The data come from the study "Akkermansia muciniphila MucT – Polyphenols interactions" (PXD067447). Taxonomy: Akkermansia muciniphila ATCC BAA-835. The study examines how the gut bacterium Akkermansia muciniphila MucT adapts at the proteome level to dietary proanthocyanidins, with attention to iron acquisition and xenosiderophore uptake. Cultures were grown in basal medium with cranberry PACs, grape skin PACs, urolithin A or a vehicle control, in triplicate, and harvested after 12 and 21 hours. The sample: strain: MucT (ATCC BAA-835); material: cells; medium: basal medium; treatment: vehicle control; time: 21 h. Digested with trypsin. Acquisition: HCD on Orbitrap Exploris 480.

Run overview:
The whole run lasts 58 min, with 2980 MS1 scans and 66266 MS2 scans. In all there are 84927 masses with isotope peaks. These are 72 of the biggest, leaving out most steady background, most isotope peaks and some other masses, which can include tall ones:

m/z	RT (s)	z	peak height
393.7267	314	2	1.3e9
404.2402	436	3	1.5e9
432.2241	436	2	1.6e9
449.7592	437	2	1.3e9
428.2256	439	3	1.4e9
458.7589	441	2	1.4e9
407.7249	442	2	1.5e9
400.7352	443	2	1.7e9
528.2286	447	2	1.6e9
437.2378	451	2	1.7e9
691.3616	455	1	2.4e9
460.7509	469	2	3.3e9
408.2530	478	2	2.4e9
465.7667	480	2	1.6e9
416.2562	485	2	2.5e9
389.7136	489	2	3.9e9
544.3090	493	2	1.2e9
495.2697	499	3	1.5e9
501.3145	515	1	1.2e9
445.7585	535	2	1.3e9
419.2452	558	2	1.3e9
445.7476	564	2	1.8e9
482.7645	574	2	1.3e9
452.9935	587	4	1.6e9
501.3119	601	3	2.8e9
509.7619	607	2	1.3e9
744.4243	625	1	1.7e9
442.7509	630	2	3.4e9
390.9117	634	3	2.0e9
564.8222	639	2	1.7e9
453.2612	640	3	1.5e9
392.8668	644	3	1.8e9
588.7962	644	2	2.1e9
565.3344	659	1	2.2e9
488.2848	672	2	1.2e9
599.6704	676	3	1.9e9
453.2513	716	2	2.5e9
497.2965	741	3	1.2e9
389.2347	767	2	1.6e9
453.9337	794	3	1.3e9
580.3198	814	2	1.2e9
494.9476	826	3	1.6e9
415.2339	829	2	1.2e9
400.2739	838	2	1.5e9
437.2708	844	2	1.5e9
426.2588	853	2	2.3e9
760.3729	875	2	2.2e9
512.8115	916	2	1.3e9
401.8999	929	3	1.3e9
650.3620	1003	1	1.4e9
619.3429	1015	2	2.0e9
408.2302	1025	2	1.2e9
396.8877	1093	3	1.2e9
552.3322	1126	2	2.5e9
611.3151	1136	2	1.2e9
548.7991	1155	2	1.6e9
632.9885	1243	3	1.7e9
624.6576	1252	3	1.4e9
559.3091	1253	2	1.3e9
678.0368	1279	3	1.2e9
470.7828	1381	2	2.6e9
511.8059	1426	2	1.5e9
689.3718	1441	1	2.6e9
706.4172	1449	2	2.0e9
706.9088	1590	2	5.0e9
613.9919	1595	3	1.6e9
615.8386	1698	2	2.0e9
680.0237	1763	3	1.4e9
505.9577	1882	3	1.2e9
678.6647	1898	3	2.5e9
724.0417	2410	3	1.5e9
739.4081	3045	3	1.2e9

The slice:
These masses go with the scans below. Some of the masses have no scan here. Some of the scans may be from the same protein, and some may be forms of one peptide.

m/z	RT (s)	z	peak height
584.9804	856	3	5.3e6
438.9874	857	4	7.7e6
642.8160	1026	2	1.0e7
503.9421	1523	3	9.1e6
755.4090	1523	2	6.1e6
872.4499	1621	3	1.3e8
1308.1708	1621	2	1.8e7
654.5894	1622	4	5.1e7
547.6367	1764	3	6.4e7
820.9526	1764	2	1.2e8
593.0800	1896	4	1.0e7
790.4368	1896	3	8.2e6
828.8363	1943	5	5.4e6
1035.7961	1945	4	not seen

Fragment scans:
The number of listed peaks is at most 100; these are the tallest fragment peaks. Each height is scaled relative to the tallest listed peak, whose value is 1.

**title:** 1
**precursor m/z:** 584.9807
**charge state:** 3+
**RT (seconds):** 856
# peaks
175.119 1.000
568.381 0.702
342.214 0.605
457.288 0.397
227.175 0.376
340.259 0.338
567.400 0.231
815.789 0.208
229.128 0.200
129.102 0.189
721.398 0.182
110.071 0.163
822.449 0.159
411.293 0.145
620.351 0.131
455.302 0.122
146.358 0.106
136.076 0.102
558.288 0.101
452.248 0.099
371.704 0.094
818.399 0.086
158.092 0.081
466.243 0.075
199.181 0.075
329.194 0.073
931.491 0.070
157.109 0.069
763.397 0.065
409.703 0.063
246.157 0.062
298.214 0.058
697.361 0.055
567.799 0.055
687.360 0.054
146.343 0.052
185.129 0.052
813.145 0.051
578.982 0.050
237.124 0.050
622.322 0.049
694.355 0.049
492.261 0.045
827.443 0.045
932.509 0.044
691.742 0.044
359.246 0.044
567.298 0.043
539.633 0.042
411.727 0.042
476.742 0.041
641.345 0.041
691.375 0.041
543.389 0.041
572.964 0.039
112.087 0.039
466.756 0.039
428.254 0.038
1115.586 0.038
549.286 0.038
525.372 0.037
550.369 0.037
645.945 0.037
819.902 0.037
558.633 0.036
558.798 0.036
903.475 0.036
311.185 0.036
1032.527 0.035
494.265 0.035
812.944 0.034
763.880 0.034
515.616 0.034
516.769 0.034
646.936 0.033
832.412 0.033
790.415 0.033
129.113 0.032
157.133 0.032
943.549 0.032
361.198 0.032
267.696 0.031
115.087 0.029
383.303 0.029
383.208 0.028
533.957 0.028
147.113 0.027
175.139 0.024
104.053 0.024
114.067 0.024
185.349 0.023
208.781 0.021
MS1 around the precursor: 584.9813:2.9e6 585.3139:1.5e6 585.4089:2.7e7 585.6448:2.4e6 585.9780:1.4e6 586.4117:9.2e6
Ion assignments: 104.053: imm M, 112.087: imm R-NH3, 129.102: y1-H2O, 129.113: imm R, 136.076: imm Y, 147.113: y1, 311.185: int. PGR, 361.198: y6²⁺, 409.703: b7²⁺, 411.727: y7²⁺, 457.288: y4, 466.243: b8²⁺, 516.769: b9²⁺, 558.288: b10-H2O²⁺, 567.298: b10²⁺, 567.799: b10²⁺ isotope, 578.982: precursor-H2O³⁺, 620.351: y5, 687.360: b6, 697.361: b12²⁺, 721.398: y6, 763.397: y13²⁺, 818.399: b7, 822.449: y7, 827.443: y14²⁺, 931.491: b8, 1032.527: b9, 1115.586: b10-H2O
Putative peptide: VKDRGMMLTTYPGRK, confident, 99%

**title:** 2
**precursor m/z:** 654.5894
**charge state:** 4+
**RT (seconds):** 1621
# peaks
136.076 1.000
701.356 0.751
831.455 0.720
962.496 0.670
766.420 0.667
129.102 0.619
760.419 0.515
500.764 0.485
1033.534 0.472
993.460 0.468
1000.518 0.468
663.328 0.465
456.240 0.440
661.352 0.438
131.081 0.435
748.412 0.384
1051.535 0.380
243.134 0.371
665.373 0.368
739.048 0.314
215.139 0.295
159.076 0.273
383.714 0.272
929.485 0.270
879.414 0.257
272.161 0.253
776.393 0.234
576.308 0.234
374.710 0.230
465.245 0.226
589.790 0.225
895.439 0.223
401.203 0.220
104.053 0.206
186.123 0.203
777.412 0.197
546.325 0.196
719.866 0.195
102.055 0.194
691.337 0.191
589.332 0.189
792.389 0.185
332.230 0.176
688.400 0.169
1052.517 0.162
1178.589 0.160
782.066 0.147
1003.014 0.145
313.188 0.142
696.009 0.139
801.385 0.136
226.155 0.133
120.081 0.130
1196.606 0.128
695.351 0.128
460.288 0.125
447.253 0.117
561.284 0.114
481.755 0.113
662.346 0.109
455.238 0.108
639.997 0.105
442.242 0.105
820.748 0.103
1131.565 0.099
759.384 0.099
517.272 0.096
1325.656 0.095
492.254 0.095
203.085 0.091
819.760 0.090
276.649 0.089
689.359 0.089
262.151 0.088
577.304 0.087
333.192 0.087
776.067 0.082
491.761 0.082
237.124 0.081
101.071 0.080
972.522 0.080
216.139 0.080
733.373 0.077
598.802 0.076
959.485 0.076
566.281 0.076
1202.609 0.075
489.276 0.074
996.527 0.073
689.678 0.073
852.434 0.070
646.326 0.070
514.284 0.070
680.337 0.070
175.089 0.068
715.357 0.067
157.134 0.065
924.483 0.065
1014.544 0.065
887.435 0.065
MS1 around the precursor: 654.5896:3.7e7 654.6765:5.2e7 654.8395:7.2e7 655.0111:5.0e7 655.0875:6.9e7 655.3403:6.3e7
Ion assignments: 102.055: imm E, 120.081: imm F, 131.081: a2, 136.076: imm Y, 159.076: b2, 262.151: y2, 272.161: b3, 313.188: int. PSK, 333.192: int. FGK, 401.203: b4, 489.276: y4, 514.284: b5, 561.284: y10²⁺, 576.308: y5, 589.790: y11²⁺, 639.997: y17³⁺, 663.328: y12²⁺, 691.337: y6, 701.356: y19³⁺, 719.866: y13²⁺, 739.048: y20³⁺, 782.066: y21³⁺, 792.389: y7, 819.760: y22³⁺, 879.414: y8, 895.439: y16²⁺, 959.485: y17²⁺, 993.460: y9, 996.527: b10-H2O, 1003.014: y18²⁺, 1014.544: b10, 1051.535: y19²⁺, 1178.589: y11, 1325.656: y12
Putative peptide: SAIELPSKSTYIFGKNSTDSNISR, confident, 99%
Further peaks fit a co-eluting peptide: NRPSPLTYAMAVDVDGKK, charge 3, m/z 654.68; its peaks: 332.230: y3, 447.253: y4, 455.238: b4, 546.325: y5, 661.352: y6, 665.373: b6, 760.419: y7, 766.420: b7, 831.455: y8, 929.485: b8, 962.496: y9, 1000.518: b9, 1033.534: y10, 1131.565: b10, 1196.606: y11

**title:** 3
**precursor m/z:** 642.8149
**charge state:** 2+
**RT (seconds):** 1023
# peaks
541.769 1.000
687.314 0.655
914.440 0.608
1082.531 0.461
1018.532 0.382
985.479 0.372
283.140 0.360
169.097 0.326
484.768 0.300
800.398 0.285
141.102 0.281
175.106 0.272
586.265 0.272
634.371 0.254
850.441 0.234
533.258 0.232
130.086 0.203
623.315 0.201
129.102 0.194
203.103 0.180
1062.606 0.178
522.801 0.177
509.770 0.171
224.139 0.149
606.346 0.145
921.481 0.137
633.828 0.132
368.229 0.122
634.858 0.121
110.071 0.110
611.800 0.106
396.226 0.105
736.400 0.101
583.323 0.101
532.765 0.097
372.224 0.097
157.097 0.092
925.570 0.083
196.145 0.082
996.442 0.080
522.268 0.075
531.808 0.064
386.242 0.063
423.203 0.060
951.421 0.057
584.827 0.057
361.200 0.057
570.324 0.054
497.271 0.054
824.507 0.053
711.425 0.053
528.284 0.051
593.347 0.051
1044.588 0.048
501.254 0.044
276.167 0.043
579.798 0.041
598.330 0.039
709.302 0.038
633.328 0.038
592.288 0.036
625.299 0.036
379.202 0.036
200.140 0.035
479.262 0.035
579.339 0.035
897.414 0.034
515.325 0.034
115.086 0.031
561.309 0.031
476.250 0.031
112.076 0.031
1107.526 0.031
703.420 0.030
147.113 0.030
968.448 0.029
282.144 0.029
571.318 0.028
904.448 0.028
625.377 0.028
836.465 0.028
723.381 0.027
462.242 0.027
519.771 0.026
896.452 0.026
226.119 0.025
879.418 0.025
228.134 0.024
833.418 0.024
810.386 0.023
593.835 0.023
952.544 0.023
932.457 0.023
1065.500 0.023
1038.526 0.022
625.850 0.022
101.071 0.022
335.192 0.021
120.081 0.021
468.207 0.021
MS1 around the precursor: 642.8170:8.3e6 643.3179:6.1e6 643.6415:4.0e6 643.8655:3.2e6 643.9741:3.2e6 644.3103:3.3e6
Ion assignments: 141.102: int. PA-CO, 169.097: int. PA, 175.106: a2, 200.140: int. NL-CO, 203.103: b2, 228.134: int. NL, 276.167: y2, 282.144: b3-H2O, 283.140: int. PAN, 396.226: int. PANL, 423.203: y3, 468.207: b5-NH3, 497.271: int. PANLT, 509.770: y9-CH4SO²⁺, 522.268: y4-CH4SO, 532.765: y9-H2O²⁺, 533.258: y9-NH3²⁺, 541.769: y9²⁺, 586.265: y4, 592.288: y10²⁺, 623.315: y5-CH4SO, 687.314: y5, 736.400: y6-CH4SO, 800.398: y6, 850.441: y7-CH4SO, 897.414: y7-NH3, 914.440: y7, 921.481: y8-CH4SO, 968.448: y8-NH3, 985.479: y8, 1018.532: y9-CH4SO, 1065.500: y9-NH3, 1082.531: y9
Putative peptide: TTPANLTYM[+15.9949]TR, confident, 99%

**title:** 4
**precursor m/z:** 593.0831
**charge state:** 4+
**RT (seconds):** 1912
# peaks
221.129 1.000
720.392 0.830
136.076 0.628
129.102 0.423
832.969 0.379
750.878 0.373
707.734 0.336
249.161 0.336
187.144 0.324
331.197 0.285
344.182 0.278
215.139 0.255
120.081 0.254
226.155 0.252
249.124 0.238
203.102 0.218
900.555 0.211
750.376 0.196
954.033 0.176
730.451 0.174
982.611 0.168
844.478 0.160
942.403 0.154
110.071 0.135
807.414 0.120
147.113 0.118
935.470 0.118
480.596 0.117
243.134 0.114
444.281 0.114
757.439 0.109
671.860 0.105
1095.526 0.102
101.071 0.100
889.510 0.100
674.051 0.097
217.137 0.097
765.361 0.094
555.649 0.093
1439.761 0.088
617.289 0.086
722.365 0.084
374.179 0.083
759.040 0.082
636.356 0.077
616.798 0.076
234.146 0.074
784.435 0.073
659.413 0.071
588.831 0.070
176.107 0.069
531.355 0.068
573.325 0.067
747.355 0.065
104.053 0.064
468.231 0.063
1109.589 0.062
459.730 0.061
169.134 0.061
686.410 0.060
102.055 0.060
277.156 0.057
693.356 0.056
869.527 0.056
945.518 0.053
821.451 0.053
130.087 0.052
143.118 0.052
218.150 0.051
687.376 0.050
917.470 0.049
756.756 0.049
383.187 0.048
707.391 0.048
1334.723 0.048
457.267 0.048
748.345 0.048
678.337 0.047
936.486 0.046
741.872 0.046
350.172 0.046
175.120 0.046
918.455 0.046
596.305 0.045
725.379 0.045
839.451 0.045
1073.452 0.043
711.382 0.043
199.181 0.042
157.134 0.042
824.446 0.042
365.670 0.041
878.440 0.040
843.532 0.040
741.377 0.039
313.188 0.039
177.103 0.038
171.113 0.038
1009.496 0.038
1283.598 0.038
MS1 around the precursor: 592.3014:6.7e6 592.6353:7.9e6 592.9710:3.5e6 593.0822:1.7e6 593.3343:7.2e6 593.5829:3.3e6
Ion assignments: 102.055: imm E, 120.081: imm F, 129.102: y1-H2O, 130.087: y1-NH3, 147.113: y1, 187.144: int. TL-CO, 215.139: int. TL, 221.129: a2, 226.155: int. PK, 234.146: y2, 243.134: int. LE, 249.124: b2, 313.188: y3-H2O, 331.197: y3, 344.182: int. TLE, 350.172: b3, 444.281: y4, 457.267: int. TLEL, 480.596: y14³⁺, 555.649: y16³⁺, 573.325: y5, 588.831: precursor-NH3⁴⁺, 596.305: int. PPSGEK, 636.356: y18³⁺, 671.860: y13²⁺, 674.051: y19³⁺, 686.410: y6, 687.376: b6-H2O, 707.734: y20³⁺, 711.382: y14-H2O²⁺, 720.392: y14²⁺, 756.756: y21³⁺, 757.439: y7, 784.435: y15²⁺, 824.446: y16-NH3²⁺, 832.969: y16²⁺, 844.478: y8, 889.510: y17²⁺, 945.518: y18-NH3²⁺, 954.033: y18²⁺
Putative peptide: TFTLELPKPPSGEKSAIELPSK, confident, 99%

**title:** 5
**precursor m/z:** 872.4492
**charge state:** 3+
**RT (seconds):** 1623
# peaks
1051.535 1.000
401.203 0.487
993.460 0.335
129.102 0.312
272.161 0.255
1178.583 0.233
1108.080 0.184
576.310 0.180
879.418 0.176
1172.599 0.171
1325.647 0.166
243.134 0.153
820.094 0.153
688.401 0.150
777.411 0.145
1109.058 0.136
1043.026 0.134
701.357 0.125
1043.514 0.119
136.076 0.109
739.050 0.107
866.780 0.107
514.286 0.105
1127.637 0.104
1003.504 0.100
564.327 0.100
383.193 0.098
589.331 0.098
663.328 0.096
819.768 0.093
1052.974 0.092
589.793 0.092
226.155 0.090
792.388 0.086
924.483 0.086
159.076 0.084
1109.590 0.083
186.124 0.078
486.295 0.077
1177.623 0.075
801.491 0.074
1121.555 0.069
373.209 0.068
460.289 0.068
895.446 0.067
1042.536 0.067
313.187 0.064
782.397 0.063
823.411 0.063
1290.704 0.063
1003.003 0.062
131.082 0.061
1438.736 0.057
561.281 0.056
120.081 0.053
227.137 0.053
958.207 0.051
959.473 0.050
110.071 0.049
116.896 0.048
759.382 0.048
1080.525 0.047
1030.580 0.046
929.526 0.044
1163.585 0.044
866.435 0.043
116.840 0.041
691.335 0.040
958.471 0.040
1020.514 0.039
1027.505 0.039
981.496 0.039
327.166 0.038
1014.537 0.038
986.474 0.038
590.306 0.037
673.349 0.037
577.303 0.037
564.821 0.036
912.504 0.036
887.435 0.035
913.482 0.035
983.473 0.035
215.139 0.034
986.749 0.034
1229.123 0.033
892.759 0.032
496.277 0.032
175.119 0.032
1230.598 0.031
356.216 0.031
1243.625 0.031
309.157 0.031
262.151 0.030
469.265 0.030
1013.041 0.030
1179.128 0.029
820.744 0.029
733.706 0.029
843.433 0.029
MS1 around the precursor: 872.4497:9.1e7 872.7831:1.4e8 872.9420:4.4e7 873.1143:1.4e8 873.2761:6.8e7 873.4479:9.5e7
Same neutral mass as scan 2, in a different charge state and at about the same time. Recurring here: that scan's y11, y11²⁺, y12, y12²⁺, y16²⁺, y17²⁺, y18²⁺ and y19²⁺.
Ion assignments: 120.081: imm F, 131.082: a2, 136.076: imm Y, 159.076: b2, 175.119: y1, 186.124: int. GK, 215.139: int. IE-CO, 243.134: int. IE, 262.151: y2, 272.161: b3, 313.187: int. PSK, 356.216: int. IEL, 373.209: a4, 383.193: b4-H2O, 401.203: b4, 486.295: a5, 496.277: b5-H2O, 514.286: b5, 561.281: y10²⁺, 576.310: y5, 589.793: y11²⁺, 663.328: y12²⁺, 691.335: y6, 792.388: y7, 843.433: y23³⁺, 866.435: precursor-H2O³⁺, 866.780: precursor-NH3³⁺, 879.418: y8, 895.446: y16²⁺, 959.473: y17²⁺, 993.460: y9, 1003.003: y18²⁺, 1003.504: y18²⁺ isotope, 1014.537: b10, 1020.514: b19²⁺, 1042.536: y19-H2O²⁺, 1043.026: y19-NH3²⁺, 1051.535: y19²⁺, 1108.080: y20²⁺, 1121.555: y10, 1163.585: y21-H2O²⁺, 1172.599: y21²⁺, 1177.623: b11, 1178.583: y11, 1229.123: y22²⁺, 1290.704: b12, 1325.647: y12, 1438.736: y13
Putative peptide: SAIELPSKSTYIFGKNSTDSNISR, confident, 99%

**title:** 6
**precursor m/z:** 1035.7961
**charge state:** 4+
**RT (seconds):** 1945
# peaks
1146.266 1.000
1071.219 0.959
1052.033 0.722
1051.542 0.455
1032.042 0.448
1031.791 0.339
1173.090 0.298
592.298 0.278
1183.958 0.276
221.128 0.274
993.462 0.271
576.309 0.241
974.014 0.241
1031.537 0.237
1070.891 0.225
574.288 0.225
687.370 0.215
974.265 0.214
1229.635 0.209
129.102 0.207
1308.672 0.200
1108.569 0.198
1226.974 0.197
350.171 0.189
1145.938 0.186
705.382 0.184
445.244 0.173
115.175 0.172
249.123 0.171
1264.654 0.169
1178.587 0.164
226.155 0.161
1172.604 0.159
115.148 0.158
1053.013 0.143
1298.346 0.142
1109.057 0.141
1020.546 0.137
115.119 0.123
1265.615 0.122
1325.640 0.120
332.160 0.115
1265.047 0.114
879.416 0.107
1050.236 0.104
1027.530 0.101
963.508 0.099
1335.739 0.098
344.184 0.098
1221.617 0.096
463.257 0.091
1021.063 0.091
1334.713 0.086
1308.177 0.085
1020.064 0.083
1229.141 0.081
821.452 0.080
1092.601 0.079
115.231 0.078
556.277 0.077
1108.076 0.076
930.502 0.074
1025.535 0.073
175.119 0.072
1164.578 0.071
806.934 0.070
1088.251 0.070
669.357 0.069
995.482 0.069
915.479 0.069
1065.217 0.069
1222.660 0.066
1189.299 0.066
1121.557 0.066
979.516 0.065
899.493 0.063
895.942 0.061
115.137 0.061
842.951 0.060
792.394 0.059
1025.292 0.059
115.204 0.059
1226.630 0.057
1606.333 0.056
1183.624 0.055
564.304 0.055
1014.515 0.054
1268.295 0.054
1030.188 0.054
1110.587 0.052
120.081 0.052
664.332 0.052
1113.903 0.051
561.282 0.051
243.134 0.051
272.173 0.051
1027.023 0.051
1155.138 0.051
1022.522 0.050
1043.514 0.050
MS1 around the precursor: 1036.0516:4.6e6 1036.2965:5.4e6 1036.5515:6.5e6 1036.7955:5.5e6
Compared with scan 2, this peptide measures about 1524.83 Da heavier. Shared peaks include scan 2's y5, y7, y8, y9, y10²⁺, y11, y12 and y19²⁺.
Ion assignments: 120.081: imm F, 175.119: y1, 221.128: a2, 249.123: b2, 332.160: b3-H2O, 344.184: int. TLE, 350.171: b3, 445.244: b4-H2O, 463.257: b4, 561.282: y10²⁺, 564.304: a5, 574.288: b5-H2O, 576.309: y5, 592.298: b5, 664.332: int. PSKSTY, 687.370: b6-H2O, 705.382: b6, 792.394: y7, 806.934: b15²⁺, 879.416: y8, 963.508: b18²⁺, 993.462: y9, 1020.064: b19²⁺, 1031.537: precursor-NH3⁴⁺, 1031.791: precursor-NH3⁴⁺ isotope, 1032.042: precursor-NH3⁴⁺ 2nd isotope, 1051.542: y19²⁺, 1070.891: y30³⁺, 1108.076: y20²⁺, 1108.569: y20²⁺ isotope, 1121.557: y10, 1145.938: y32³⁺, 1172.604: y21²⁺, 1178.587: y11, 1183.624: y33³⁺, 1226.630: y34³⁺, 1226.974: y34³⁺ isotope, 1229.141: y22²⁺, 1229.635: y22²⁺ isotope, 1264.654: y23²⁺, 1308.177: y24²⁺, 1308.672: y24²⁺ isotope, 1325.640: y12
Putative peptide: TFTLELPKPPSGEKSAIELPSKSTYIFGKNSTDSNISR, confident, 99%

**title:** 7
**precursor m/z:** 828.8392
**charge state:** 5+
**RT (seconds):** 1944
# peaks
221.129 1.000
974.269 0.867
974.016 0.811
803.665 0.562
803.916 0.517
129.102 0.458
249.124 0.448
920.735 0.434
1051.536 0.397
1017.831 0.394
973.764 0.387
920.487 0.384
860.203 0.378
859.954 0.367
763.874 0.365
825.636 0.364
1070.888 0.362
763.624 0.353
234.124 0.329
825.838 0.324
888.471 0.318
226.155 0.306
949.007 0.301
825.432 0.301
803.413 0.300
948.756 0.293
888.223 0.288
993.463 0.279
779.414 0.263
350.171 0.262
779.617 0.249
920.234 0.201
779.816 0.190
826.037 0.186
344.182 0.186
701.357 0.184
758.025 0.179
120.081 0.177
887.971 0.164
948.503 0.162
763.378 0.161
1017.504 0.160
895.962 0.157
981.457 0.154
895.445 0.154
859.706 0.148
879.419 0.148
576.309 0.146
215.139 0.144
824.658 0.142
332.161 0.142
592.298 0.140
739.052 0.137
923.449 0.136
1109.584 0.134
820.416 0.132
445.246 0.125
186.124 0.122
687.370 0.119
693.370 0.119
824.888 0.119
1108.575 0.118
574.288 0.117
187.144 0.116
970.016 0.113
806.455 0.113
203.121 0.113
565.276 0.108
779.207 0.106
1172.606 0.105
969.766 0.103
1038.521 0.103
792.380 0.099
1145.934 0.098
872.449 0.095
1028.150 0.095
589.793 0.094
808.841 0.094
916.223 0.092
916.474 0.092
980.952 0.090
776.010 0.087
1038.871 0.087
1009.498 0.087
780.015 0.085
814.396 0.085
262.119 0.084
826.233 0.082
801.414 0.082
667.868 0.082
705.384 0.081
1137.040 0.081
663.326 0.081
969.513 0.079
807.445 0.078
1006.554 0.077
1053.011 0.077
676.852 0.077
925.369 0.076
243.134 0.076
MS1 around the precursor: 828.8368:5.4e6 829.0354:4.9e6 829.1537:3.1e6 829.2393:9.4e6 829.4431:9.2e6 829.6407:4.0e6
Same neutral mass as scan 6, at another charge and at about the same time. Recurring here: that scan's y5, y7, y8, y9, y19²⁺, y21²⁺, y30³⁺ and y32³⁺.
Ion assignments: 120.081: imm F, 221.129: a2, 249.124: b2, 332.161: b3-H2O, 344.182: int. TLE, 350.171: b3, 445.246: b4-H2O, 574.288: b5-H2O, 576.309: y5, 589.793: y11²⁺, 592.298: b5, 663.326: y12²⁺, 687.370: b6-H2O, 701.357: y19³⁺, 705.384: b6, 739.052: y20³⁺, 792.380: y7, 801.414: y14²⁺, 825.432: precursor-NH3⁵⁺, 825.636: precursor-NH3⁵⁺ isotope, 825.838: precursor-NH3⁵⁺ 2nd isotope, 826.037: precursor-NH3⁵⁺ 3rd isotope, 872.449: y24³⁺, 879.419: y8, 895.445: y16²⁺, 993.463: y9, 1038.521: y29³⁺, 1051.536: y19²⁺, 1070.888: y30³⁺, 1145.934: y32³⁺, 1172.606: y21²⁺
Putative peptide: TFTLELPKPPSGEKSAIELPSKSTYIFGKNSTDSNISR, probable, 90%

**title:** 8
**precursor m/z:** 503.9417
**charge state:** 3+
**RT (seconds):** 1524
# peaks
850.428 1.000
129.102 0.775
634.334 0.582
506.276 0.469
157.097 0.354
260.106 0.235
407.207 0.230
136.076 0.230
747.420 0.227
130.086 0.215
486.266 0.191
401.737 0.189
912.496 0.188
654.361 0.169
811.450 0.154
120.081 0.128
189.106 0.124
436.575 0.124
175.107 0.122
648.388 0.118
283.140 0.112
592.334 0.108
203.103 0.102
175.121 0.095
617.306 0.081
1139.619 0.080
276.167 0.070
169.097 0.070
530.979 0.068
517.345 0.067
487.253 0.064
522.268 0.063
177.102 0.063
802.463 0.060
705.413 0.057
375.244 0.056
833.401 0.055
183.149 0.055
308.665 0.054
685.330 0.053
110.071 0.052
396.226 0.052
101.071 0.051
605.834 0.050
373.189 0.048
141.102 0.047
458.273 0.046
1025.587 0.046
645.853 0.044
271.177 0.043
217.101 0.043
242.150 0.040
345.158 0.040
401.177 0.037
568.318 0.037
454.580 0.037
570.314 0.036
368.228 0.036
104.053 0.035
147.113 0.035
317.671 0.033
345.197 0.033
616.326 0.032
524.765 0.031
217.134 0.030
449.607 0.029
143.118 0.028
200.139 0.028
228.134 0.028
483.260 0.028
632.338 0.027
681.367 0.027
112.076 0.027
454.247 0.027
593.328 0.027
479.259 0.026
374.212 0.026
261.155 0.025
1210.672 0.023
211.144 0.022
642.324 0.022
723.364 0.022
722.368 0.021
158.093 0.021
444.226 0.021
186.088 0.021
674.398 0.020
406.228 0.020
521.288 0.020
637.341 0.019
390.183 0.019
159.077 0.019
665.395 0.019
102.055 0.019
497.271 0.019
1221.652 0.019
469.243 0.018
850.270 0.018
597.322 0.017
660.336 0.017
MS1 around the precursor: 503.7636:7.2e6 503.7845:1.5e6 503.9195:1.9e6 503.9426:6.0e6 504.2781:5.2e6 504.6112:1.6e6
Relative to scan 3, the neutral mass is about 225.19 Da heavier. The peaks in common include scan 3's b2. Moved by the same mass: that scan's y3 to 648.388 (y5 here), y4 to 811.450 (y6 here), y5 to 912.496 (y7 here), y6 to 1025.587 (y8 here), y7 to 1139.619 (y9 here).
Ion assignments: 104.053: imm M, 129.102: y1-H2O, 130.086: y1-NH3, 136.076: imm Y, 147.113: y1, 175.107: a2, 200.139: y3-NH3²⁺, 203.103: b2, 283.140: int. PAN, 396.226: int. PANL, 406.228: y6²⁺, 436.575: y11³⁺, 497.271: int. PANLT, 517.345: y4, 570.314: y9²⁺, 597.322: y10-NH3²⁺, 605.834: y10²⁺, 617.306: b11-NH3²⁺, 645.853: y11-NH3²⁺, 648.388: y5, 654.361: y11²⁺, 660.336: int. PANLTY, 811.450: y6, 912.496: y7, 1025.587: y8, 1139.619: y9, 1210.672: y10
Putative peptide: TTPANLTYMTRLK, confident, 99%
Further peaks fit a co-eluting peptide: GVCLQVMTR, charge 2, m/z 503.76; its peaks: 157.097: b2, 175.121: y1, 260.106: b3, 276.167: y2, 373.189: b4, 407.207: y3, 506.276: y4, 634.334: y5, 747.420: y6, 850.428: y7

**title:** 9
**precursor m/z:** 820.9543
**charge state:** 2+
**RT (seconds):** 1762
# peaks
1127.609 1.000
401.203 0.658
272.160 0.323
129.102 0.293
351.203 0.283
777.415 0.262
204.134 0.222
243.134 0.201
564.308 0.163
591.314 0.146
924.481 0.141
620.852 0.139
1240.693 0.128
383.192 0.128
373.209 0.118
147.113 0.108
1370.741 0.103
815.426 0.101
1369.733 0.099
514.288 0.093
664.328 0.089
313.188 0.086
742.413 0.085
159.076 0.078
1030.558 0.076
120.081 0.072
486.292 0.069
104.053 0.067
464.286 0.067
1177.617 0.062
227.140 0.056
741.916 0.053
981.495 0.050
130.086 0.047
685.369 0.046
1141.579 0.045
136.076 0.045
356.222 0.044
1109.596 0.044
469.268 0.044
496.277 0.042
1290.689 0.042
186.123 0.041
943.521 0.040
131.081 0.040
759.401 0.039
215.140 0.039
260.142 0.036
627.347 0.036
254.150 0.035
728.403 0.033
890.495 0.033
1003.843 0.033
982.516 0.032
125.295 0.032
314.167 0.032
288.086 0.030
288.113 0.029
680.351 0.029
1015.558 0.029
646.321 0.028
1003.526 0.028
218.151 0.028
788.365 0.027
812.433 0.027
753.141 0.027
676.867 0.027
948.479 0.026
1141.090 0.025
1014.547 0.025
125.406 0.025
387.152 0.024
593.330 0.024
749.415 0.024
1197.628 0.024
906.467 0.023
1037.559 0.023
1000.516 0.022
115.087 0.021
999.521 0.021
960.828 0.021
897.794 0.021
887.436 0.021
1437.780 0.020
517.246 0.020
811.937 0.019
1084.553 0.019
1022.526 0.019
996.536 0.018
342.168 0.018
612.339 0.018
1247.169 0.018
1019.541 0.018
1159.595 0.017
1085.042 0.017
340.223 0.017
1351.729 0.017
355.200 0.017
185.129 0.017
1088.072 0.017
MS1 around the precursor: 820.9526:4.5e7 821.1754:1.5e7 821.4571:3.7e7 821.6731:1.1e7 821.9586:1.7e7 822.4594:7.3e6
Compared with scan 5, the neutral mass is about 974.43 Da lighter. Recurring here: that scan's b2, b3, b4, b5, b10, b11 and b12. Moved by the same mass, divided by the ion's charge: scan 5's y19²⁺ to 564.308 (y10²⁺ here), y20²⁺ to 620.852 (y11²⁺ here), y21²⁺ to 685.369 (y12²⁺ here), y22²⁺ to 741.916 (y13²⁺ here).
Ion assignments: 120.081: imm F, 129.102: y1-H2O, 130.086: y1-NH3, 131.081: a2, 136.076: imm Y, 147.113: y1, 159.076: b2, 185.129: int. AI, 186.123: y2-H2O, 204.134: y2, 215.140: int. IE-CO, 243.134: int. IE, 254.150: b3-H2O, 272.160: b3, 313.188: int. PSK, 351.203: y3, 373.209: a4, 383.192: b4-H2O, 401.203: b4, 464.286: y4, 486.292: a5, 496.277: b5-H2O, 514.288: b5, 564.308: y10²⁺, 593.330: b6-H2O, 612.339: y11-NH3²⁺, 620.852: y11²⁺, 627.347: y5, 664.328: int. PSKSTY, 685.369: y12²⁺, 728.403: y6, 741.916: y13²⁺, 742.413: y13²⁺ isotope, 811.937: precursor-H2O²⁺, 812.433: precursor-NH3²⁺, 815.426: y7, 943.521: y8, 996.536: b10-H2O, 1014.547: b10, 1015.558: b10 isotope, 1030.558: y9, 1109.596: y10-H2O, 1127.609: y10, 1159.595: b11-H2O, 1177.617: b11, 1240.693: y11, 1290.689: b12, 1351.729: y12-H2O, 1369.733: y12, 1370.741: y12 isotope
Putative peptide: SAIELPSKSTYIFGK, confident, 99%

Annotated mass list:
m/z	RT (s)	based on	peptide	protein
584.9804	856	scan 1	VKDRGMMLTTYPGRK	Uncharacterized protein (B2ULX4)
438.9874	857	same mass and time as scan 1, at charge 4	VKDRGMMLTTYPGRK	Uncharacterized protein (B2ULX4)
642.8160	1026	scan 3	TTPANLTYM[+15.9949]TR	Uncharacterized protein (B2ULX4)
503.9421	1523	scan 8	TTPANLTYMTRLK	Uncharacterized protein (B2ULX4)
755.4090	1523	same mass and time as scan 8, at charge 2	TTPANLTYMTRLK	Uncharacterized protein (B2ULX4)
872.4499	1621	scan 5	SAIELPSKSTYIFGKNSTDSNISR	Uncharacterized protein (B2ULX4)
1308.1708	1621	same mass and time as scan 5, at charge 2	SAIELPSKSTYIFGKNSTDSNISR	Uncharacterized protein (B2ULX4)
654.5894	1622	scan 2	SAIELPSKSTYIFGKNSTDSNISR	Uncharacterized protein (B2ULX4)
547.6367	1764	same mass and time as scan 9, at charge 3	SAIELPSKSTYIFGK	Uncharacterized protein (B2ULX4)
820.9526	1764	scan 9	SAIELPSKSTYIFGK	Uncharacterized protein (B2ULX4)
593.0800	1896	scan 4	TFTLELPKPPSGEKSAIELPSK	Uncharacterized protein (B2ULX4)
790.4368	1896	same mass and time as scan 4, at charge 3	TFTLELPKPPSGEKSAIELPSK	Uncharacterized protein (B2ULX4)
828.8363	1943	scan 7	TFTLELPKPPSGEKSAIELPSKSTYIFGKNSTDSNISR	Uncharacterized protein (B2ULX4)
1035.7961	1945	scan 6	TFTLELPKPPSGEKSAIELPSKSTYIFGKNSTDSNISR	Uncharacterized protein (B2ULX4)

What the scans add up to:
- Scans 1, 2, 3, 4, 5, 6, 7, 8 and 9: 7 peptides of Uncharacterized protein (Amuc_0174, B2ULX4). These scans cover residues 181-231 and 238-252 of its 285 residues.